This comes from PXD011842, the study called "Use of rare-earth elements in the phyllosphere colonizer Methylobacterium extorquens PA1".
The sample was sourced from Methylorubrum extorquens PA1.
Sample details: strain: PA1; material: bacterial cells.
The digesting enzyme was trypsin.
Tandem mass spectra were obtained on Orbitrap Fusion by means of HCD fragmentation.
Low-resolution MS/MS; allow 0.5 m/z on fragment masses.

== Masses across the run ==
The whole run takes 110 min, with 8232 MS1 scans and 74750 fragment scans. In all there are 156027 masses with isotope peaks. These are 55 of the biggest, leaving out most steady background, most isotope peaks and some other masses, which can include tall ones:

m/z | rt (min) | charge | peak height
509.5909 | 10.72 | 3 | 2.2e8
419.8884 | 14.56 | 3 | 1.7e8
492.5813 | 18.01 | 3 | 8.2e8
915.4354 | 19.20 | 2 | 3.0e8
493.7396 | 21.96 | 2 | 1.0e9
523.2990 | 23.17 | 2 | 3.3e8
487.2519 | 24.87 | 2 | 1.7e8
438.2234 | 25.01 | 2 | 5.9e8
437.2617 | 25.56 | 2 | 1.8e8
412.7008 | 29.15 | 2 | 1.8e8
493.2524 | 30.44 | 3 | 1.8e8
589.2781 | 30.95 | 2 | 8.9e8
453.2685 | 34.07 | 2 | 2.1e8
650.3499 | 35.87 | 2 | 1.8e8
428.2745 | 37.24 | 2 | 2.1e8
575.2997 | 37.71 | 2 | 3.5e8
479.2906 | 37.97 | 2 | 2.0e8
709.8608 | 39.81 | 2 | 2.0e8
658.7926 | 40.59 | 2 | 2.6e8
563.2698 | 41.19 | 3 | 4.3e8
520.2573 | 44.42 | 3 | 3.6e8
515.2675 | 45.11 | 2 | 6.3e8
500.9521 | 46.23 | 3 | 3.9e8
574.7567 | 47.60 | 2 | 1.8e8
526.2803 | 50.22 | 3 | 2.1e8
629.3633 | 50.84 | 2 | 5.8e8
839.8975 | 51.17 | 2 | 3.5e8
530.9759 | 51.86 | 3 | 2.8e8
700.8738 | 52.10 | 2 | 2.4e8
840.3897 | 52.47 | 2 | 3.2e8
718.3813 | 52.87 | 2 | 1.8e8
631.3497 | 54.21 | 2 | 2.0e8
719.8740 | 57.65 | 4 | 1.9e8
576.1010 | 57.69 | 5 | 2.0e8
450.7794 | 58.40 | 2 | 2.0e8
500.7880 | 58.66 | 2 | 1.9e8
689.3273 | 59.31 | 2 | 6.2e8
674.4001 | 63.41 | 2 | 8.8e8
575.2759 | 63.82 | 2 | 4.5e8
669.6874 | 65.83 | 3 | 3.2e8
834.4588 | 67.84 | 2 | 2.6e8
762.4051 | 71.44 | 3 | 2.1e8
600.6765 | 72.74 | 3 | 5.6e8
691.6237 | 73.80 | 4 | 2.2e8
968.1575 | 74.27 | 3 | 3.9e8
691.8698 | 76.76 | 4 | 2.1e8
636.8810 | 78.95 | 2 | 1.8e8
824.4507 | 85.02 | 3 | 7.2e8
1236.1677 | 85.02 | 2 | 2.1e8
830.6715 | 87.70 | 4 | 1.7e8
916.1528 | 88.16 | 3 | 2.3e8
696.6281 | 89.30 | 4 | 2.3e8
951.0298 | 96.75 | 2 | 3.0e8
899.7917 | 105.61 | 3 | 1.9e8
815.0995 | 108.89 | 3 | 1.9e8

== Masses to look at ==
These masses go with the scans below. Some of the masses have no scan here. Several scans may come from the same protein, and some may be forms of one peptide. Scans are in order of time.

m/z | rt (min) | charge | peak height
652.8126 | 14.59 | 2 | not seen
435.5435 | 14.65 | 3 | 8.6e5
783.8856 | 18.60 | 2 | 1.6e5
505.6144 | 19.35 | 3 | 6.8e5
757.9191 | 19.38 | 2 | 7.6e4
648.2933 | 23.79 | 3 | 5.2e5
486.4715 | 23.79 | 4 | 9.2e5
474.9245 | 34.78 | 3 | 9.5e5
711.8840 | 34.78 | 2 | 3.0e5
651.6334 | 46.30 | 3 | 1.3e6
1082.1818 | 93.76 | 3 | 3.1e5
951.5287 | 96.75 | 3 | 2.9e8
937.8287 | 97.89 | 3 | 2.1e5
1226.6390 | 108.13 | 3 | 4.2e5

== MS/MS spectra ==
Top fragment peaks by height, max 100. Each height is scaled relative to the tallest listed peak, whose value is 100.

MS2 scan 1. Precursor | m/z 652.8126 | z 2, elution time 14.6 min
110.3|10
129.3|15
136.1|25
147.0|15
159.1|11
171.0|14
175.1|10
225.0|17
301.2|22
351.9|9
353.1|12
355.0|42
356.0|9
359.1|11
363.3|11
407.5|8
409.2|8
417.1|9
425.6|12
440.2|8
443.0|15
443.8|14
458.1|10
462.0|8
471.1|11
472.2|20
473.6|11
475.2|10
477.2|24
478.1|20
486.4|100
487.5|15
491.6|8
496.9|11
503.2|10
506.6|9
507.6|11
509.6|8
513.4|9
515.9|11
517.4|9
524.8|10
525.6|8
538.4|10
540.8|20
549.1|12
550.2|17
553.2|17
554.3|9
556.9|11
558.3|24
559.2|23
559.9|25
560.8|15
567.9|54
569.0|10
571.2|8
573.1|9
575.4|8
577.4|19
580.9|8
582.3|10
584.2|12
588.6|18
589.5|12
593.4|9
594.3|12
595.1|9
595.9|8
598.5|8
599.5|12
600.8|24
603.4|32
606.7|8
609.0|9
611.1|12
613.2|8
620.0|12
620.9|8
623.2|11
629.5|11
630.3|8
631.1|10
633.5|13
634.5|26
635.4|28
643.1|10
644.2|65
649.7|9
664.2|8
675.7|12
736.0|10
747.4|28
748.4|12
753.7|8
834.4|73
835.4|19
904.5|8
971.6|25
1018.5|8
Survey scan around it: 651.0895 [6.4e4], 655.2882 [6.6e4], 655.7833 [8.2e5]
Annotated peaks:
175.1: y1
633.5: y5
747.4: y6
834.4: y7
971.6: y8
486.4: y8++
567.9: y9++
603.4: y10++
171.0: b2
471.1: b4
558.3: b5
509.6: b9++
644.2: precursor-H2O++
110.3: Imm-H
136.1: Imm-Y
748.4: y6 M+1
835.4: y7 M+1
Top candidate: VAYHSNC[+57.0215]NALR
Match probability: 0.99
Protein: Fe-S oxidoreductase (BK022_27145, A0A1S1NNU6, Methylorubrum extorquens)

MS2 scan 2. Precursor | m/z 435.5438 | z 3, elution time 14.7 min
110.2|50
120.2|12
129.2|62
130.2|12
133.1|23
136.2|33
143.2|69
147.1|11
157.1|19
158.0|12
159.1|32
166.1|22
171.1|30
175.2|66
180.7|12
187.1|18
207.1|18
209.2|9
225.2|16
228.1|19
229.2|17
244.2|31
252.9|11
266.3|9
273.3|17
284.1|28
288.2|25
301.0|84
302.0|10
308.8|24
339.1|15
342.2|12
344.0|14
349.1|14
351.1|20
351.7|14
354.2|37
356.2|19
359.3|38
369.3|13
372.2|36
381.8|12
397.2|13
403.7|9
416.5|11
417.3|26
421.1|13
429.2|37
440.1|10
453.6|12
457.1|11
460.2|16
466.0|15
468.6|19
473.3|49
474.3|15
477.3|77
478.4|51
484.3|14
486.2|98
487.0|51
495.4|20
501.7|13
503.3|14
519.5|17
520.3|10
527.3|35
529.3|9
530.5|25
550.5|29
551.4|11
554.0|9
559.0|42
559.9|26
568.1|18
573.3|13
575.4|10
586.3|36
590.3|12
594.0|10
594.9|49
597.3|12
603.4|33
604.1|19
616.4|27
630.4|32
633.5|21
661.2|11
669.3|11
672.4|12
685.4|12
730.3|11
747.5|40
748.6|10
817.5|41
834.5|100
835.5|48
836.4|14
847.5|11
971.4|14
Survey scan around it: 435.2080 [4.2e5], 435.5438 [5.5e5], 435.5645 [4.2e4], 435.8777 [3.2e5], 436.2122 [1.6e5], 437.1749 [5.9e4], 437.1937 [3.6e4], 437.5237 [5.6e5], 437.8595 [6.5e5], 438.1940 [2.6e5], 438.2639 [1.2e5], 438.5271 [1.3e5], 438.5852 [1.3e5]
Same neutral mass as scan 1, in a different charge state and at about the same time. The peaks in common include that scan's y1, y6, y7, y8, y8++, y9++ and y10++.
Annotated peaks:
175.2: y1
288.2: y2
359.3: y3
473.3: y4
747.5: y6
834.5: y7
971.4: y8
486.2: y8++
568.1: y9++
603.4: y10++
672.4: b6
143.2: a2
110.2: Imm-H
136.2: Imm-Y
474.3: y4 M+1
748.6: y6 M+1
835.5: y7 M+1
Top candidate: VAYHSNC[+57.0215]NALR
Match probability: 0.99
Protein: Fe-S oxidoreductase (BK022_27145, A0A1S1NNU6, Methylorubrum extorquens)

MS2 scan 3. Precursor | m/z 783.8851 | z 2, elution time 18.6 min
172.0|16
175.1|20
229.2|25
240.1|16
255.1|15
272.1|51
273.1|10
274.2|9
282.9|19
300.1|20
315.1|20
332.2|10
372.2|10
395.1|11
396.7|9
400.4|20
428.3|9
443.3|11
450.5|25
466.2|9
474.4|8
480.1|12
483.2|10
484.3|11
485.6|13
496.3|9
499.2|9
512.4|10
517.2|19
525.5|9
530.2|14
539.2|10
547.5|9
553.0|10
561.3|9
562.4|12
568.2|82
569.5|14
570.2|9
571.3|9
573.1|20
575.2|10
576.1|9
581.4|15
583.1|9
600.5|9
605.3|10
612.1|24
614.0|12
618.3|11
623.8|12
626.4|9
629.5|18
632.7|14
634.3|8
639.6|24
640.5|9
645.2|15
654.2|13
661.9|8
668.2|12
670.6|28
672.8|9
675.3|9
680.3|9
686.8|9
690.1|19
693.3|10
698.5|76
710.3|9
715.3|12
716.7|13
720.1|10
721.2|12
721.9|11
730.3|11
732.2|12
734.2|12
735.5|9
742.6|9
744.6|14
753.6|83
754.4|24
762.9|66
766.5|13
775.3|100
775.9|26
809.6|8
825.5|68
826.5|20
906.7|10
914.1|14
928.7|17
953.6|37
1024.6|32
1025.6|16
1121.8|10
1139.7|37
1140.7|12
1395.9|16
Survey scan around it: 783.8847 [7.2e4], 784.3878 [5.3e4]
Annotated peaks:
175.1: y1
400.4: y3
568.2: y5
639.6: y6
825.5: y8
953.6: y9
1024.6: y10
1139.7: y11
1395.9: y14
698.5: y14++
172.0: b1
229.2: b2
300.1: b3
428.3: b4
272.1: y2 or a3
775.3: precursor-H2O++
640.5: y6 M+1
826.5: y8 M+1
1025.6: y10 M+1
1140.7: y11 M+1
Top candidate: [+43.0058]-QGAQDAQGEAPAKPR
Match probability: 0.90
Protein: UPF0262 protein BK022_14910 (BK022_14910, A0A1S1P2X8, Methylorubrum extorquens)

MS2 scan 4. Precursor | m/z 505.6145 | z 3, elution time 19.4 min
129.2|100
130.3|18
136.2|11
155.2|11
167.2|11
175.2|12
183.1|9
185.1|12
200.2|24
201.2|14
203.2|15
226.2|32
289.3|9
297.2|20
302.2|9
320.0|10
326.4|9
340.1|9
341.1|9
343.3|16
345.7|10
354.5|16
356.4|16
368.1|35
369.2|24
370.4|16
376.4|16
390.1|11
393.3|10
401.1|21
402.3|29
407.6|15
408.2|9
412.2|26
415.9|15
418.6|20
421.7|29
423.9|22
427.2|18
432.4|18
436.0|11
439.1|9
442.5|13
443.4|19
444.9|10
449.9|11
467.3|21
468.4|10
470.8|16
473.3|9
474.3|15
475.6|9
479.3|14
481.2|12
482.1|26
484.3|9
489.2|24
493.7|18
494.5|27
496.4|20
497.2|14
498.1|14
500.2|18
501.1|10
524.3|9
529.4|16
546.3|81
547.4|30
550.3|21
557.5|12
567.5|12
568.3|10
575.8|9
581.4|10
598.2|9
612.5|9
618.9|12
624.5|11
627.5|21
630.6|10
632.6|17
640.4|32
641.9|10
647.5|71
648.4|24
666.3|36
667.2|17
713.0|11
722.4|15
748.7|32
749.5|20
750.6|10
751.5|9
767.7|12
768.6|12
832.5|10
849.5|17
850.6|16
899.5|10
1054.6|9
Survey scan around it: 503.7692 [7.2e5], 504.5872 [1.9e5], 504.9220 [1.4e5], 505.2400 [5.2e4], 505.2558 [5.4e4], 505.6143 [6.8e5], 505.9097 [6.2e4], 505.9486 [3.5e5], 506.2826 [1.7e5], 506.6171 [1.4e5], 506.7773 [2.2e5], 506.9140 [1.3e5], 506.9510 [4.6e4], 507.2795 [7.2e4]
Annotated peaks:
289.3: y2
402.3: y3
489.2: y4
546.3: y5
647.5: y6
748.7: y7
849.5: y8
722.4: y14++
200.2: b2
297.2: b3
496.4: b5
567.5: b6
666.3: b7
557.5: b12++
547.4: y5 M+1
648.4: y6 M+1
667.2: b7 M+1
Top candidate: AKPQAAVTTTGSLRN
Match probability: 0.99
Protein: L,D-TPase catalytic domain-containing protein (TK0001_0471, A0A2N9AIC9, Methylorubrum extorquens)

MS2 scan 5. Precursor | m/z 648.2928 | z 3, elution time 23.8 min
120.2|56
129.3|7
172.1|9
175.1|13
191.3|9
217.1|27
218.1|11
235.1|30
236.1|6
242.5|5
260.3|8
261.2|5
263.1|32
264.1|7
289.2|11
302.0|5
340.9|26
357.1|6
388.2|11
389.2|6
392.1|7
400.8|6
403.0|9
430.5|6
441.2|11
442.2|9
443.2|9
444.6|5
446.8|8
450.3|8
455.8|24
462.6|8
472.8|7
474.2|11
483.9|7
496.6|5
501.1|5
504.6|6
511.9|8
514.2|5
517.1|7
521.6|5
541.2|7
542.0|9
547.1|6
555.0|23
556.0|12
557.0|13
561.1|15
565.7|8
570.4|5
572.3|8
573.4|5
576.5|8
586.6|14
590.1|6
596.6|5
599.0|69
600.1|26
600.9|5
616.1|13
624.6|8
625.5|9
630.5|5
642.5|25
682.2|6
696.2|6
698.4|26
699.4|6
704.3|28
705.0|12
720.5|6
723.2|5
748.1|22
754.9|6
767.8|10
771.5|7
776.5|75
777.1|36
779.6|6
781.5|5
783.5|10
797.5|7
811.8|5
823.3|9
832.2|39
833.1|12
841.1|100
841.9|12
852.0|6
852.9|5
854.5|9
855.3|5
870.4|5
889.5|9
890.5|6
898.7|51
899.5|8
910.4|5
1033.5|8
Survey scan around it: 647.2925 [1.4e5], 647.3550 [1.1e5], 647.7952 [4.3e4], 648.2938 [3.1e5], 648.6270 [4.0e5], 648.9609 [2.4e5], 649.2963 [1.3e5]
Annotated peaks:
175.1: y1
441.2: y3
570.4: y4
698.4: y5
910.4: y7
455.8: y7++
704.3: y12++
748.1: y13++
776.5: y14++
841.1: y15++
561.1: y15+++
898.7: y16++
263.1: b2
392.1: b3
1033.5: b10
889.5: y16-H2O++
235.1: a2
642.5: precursor-H2O+++
120.2: Imm-F
699.4: y5 M+1
Top candidate: FDEGSIGRGNPDQEHER
Match probability: 0.99
Protein: UPF0262 protein BK022_14910 (BK022_14910, A0A1S1P2X8, Methylorubrum extorquens)

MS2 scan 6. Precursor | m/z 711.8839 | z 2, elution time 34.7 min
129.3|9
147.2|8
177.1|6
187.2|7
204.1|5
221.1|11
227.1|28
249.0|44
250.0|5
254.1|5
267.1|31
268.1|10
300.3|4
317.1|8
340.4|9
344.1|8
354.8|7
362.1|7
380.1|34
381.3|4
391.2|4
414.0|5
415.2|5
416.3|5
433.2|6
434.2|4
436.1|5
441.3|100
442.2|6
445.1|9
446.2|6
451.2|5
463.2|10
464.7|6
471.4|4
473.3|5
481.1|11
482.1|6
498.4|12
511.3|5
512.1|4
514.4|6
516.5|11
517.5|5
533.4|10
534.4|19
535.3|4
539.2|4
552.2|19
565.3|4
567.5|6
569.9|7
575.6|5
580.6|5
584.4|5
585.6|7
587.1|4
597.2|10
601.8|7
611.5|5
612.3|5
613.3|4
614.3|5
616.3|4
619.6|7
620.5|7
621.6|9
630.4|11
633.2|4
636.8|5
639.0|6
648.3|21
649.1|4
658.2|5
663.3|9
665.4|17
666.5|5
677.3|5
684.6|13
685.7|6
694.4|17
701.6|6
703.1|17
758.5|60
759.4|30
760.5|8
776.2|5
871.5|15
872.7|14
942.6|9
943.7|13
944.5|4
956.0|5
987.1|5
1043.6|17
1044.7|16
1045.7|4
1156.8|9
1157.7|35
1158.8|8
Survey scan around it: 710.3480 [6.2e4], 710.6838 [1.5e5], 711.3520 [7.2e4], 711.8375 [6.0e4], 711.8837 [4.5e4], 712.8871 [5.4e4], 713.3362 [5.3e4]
Annotated peaks:
147.2: y1
317.1: y3
533.4: y5
758.5: y7
871.5: y8
942.6: y9
1043.6: y10
1156.8: y11
267.1: b2
380.1: b3
481.1: b4
552.2: b5
665.4: b6
415.2: y4-NH3
249.0: b2-H2O
362.1: b3-H2O
463.2: b4-H2O
534.4: b5-H2O
703.1: precursor-H2O++
381.3: b3 M+1
535.3: b5-H2O M+1
666.5: b6 M+1
759.4: y7 M+1
Top candidate: EHLTAIPQTDAVK
Match probability: 0.99
Protein: Fe-S oxidoreductase (BK022_27145, A0A1S1NNU6, Methylorubrum extorquens)

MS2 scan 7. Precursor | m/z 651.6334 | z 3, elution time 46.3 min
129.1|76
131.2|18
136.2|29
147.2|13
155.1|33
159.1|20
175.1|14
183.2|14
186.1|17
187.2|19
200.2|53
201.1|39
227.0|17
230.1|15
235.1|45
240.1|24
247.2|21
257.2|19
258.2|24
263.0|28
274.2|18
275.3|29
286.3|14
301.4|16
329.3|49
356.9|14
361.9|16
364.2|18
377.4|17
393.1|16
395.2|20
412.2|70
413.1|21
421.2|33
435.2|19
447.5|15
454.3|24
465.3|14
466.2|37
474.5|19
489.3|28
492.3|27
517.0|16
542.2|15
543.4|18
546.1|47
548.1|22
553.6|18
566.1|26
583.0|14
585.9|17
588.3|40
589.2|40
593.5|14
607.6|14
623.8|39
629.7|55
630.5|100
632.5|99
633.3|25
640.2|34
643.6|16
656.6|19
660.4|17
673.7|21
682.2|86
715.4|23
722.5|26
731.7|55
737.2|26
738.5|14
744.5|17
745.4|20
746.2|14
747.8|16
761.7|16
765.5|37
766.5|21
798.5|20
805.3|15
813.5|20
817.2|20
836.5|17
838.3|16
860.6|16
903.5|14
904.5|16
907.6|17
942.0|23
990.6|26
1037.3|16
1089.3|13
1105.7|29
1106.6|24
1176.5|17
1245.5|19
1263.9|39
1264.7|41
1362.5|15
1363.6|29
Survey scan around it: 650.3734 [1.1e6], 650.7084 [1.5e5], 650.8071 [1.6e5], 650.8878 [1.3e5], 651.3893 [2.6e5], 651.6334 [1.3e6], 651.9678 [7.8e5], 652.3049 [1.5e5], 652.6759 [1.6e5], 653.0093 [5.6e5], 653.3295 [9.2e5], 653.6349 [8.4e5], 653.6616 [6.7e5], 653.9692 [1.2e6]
Annotated peaks:
147.2: y1
275.3: y2
412.2: y3
543.4: y4
903.5: y7
990.6: y8
553.6: y9++
1176.5: y10
632.5: y11++
682.2: y12++
731.7: y13++
129.1: b2
200.2: b3
329.3: b4
492.3: b5
257.2: y2-H2O
258.2: y2-NH3
798.5: y6-H2O
136.2: Imm-Y
413.1: y3 M+1
Top candidate: AGAEYVVSADSSC[+57.0215]LMHQK
Match probability: 0.99
Protein: Fe-S oxidoreductase (BK022_27145, A0A1S1NNU6, Methylorubrum extorquens)

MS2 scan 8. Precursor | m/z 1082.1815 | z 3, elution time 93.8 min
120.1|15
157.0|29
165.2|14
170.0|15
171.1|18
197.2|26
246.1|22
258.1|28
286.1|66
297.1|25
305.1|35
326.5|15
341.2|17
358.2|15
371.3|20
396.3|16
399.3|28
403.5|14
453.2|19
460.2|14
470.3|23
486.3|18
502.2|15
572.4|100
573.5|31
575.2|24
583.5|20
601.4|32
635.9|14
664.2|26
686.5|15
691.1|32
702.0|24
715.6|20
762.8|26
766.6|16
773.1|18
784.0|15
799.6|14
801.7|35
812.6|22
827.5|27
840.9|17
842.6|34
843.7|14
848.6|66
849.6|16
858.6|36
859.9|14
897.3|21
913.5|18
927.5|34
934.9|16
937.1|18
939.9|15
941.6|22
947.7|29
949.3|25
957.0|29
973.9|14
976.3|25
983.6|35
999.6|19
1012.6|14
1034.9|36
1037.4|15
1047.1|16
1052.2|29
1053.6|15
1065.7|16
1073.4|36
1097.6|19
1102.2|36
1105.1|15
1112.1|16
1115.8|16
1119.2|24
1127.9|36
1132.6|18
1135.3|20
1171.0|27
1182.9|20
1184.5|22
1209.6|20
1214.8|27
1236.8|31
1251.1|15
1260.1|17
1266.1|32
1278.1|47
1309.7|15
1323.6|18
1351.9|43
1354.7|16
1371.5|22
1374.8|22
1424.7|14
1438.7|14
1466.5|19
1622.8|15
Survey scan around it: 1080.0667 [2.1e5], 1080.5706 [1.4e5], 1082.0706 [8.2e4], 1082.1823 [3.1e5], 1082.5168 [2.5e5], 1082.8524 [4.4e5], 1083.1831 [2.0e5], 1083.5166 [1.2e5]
Annotated peaks:
305.1: y3
572.4: y6
848.6: y8
947.7: y9
1034.9: y10
1209.6: y22++
1260.1: y23++
157.0: b2
286.1: b3
399.3: b4
827.5: b8
983.6: b9
842.6: b15-H2O++
120.1: Imm-F
573.5: y6 M+1
849.6: y8 M+1
Top candidate: GVEIVDLTRPDEC[+57.0215]C[+57.0215]GFGGTFSVFEPAVSAK
Match probability: 0.90
Protein: Fe-S oxidoreductase (BK022_27145, A0A1S1NNU6, Methylorubrum extorquens)

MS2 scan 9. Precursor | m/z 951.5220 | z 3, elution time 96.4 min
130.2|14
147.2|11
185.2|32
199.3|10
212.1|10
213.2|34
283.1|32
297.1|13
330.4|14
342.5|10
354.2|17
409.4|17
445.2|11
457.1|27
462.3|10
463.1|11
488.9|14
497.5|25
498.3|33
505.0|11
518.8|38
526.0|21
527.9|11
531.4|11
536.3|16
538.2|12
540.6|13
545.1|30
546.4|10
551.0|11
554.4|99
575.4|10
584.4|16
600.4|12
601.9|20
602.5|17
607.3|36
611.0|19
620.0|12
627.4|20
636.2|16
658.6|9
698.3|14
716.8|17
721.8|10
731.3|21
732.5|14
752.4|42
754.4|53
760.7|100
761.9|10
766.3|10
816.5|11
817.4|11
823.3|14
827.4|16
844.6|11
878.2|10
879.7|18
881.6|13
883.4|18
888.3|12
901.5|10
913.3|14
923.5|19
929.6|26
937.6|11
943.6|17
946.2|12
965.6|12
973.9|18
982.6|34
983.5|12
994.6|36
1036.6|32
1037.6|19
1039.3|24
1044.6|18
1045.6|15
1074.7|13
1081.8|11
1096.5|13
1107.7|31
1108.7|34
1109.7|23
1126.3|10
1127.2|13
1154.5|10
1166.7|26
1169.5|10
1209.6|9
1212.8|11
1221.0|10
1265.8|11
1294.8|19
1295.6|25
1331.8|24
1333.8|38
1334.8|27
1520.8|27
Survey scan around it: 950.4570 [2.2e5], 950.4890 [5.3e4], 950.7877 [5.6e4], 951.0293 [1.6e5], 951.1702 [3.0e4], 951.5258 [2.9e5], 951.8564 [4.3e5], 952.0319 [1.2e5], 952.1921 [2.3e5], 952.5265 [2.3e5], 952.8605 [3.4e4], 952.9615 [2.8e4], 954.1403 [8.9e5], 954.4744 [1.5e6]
Annotated peaks:
147.2: y1
607.3: y7
754.4: y8
883.4: y9
982.6: y10
1166.7: y12
1294.8: y14
760.7: y16++
627.4: b5
965.6: b9
518.8: b10++
1107.7: b11
554.4: b11++
611.0: b12++
1333.8: b13
879.7: b18++
130.2: y1-NH3
199.3: a2
937.6: a9
1036.6: b10 or y22++
983.5: y10 M+1
1334.8: b13 M+1
Top candidate: ILDERGPALAALLPQGAALVEFGSGSTAK
Match probability: 0.98
Protein: L-histidine N(Alpha)-methyltransferase (egtD, A0AAX3WA41, Methylorubrum extorquens)

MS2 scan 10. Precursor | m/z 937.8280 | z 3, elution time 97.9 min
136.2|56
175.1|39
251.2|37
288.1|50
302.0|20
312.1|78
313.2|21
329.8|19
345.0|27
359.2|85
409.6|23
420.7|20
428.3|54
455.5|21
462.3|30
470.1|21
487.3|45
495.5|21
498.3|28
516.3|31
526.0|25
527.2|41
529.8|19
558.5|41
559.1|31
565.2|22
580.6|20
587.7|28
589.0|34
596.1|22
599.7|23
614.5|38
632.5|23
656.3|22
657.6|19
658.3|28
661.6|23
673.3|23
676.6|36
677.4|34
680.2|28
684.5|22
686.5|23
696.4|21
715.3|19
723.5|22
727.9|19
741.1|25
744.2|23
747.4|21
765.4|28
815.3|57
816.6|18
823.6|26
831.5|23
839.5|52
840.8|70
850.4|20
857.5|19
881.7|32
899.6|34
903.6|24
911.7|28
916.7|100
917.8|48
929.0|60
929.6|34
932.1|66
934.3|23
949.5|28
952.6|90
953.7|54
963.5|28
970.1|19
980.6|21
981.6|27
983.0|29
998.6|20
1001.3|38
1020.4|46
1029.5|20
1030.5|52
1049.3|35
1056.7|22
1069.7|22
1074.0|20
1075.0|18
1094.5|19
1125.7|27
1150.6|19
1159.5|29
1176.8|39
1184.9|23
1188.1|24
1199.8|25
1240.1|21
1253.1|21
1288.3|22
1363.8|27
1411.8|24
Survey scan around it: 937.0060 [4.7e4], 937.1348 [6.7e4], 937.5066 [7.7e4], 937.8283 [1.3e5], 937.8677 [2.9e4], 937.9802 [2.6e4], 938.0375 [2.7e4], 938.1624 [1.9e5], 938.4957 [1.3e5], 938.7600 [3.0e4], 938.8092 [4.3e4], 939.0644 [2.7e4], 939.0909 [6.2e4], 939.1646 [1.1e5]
Annotated peaks:
175.1: y1
288.1: y2
359.2: y3
487.3: y4
558.5: y5
686.5: y6
815.3: y7
916.7: y8
1029.5: y9
1176.8: y10
589.0: y10++
251.2: b2
676.6: b7
839.5: b8
952.6: b9
632.5: b12++
658.3: b7-H2O
932.1: precursor-H2O+++
136.2: Imm-Y
917.8: y8 M+1
953.7: b9 M+1
Top candidate: HLPGLSAYIPVDVSGEFLTEQAQALR
Match probability: 0.99
Protein: L-histidine N(Alpha)-methyltransferase (egtD, A0AAX3WA41, Methylorubrum extorquens)

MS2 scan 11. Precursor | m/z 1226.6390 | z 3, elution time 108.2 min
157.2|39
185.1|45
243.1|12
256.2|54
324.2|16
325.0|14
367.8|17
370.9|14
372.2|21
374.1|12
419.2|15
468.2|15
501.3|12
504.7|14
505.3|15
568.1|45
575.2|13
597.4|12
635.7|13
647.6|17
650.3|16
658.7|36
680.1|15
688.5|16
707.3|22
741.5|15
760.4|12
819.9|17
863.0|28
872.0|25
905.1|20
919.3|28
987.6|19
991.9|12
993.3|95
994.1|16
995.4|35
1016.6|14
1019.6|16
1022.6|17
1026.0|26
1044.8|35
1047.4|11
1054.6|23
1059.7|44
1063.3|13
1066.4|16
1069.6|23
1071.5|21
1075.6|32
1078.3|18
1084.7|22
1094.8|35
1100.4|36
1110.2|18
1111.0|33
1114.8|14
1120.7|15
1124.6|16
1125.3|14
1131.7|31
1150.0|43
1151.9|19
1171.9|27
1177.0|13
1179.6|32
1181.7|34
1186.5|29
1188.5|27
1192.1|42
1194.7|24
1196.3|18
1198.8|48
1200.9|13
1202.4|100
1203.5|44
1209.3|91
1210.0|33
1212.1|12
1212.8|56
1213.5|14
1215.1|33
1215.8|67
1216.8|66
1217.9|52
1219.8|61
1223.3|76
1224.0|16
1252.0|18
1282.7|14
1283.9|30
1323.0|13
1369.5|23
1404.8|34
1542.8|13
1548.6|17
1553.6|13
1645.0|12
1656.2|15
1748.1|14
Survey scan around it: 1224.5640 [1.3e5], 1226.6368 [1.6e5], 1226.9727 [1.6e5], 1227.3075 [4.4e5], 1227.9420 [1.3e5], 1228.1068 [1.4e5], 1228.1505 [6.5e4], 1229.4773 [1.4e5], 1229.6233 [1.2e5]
Annotated peaks:
680.1: y13++
993.3: y18++
1100.4: y20++
185.1: b2
256.2: b3
760.4: b7
1131.7: b10
1645.0: b30++
243.1: y2-H2O
372.2: y3-H2O
157.2: a2
Top candidate: AIAIYDILEENSFTIPERDEGPYGLVLGLVENK
Match probability: 0.70
Protein: UPF0262 protein BK022_14910 (BK022_14910, A0A1S1P2X8, Methylorubrum extorquens), if the peptide is right

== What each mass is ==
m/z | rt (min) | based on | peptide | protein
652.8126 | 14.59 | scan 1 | VAYHSNC[+57.0215]NALR | Fe-S oxidoreductase (A0A1S1NNU6)
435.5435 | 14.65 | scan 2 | VAYHSNC[+57.0215]NALR | Fe-S oxidoreductase (A0A1S1NNU6)
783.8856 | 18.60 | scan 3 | [+43.0058]-QGAQDAQGEAPAKPR | UPF0262 protein BK022_14910 (A0A1S1P2X8)
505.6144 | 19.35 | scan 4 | AKPQAAVTTTGSLRN | L,D-TPase catalytic domain-containing protein (A0A2N9AIC9)
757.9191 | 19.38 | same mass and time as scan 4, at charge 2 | AKPQAAVTTTGSLRN | L,D-TPase catalytic domain-containing protein (A0A2N9AIC9)
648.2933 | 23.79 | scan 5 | FDEGSIGRGNPDQEHER | UPF0262 protein BK022_14910 (A0A1S1P2X8)
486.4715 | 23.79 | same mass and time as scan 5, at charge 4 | FDEGSIGRGNPDQEHER | UPF0262 protein BK022_14910 (A0A1S1P2X8)
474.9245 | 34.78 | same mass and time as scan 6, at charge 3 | EHLTAIPQTDAVK | Fe-S oxidoreductase (A0A1S1NNU6)
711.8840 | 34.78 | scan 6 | EHLTAIPQTDAVK | Fe-S oxidoreductase (A0A1S1NNU6)
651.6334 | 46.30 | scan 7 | AGAEYVVSADSSC[+57.0215]LMHQK | Fe-S oxidoreductase (A0A1S1NNU6)
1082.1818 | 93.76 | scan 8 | GVEIVDLTRPDEC[+57.0215]C[+57.0215]GFGGTFSVFEPAVSAK | Fe-S oxidoreductase (A0A1S1NNU6)
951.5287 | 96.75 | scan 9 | ILDERGPALAALLPQGAALVEFGSGSTAK | egtD
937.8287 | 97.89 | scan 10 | HLPGLSAYIPVDVSGEFLTEQAQALR | egtD
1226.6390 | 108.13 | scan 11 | AIAIYDILEENSFTIPERDEGPYGLVLGLVENK (uncertain) | UPF0262 protein BK022_14910 (A0A1S1P2X8), if the peptide is right

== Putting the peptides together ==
- Scans 1, 2, 6, 7 and 8: 4 peptides of Fe-S oxidoreductase (BK022_27145, A0A1S1NNU6, Methylorubrum extorquens). These scans cover residues 85-97, 128-138, 165-194 and 206-223 of its 247 residues.
- Scans 3 and 5: 2 peptides of UPF0262 protein BK022_14910 (BK022_14910, A0A1S1P2X8, Methylorubrum extorquens). These scans cover residues 7-21 and 29-45 of its 174 residues. Scan 11 may belong here too.
- Scans 9 and 10: 2 peptides of L-histidine N(Alpha)-methyltransferase (egtD, A0AAX3WA41, Methylorubrum extorquens). These scans cover residues 69-97 and 104-129 of its 325 residues.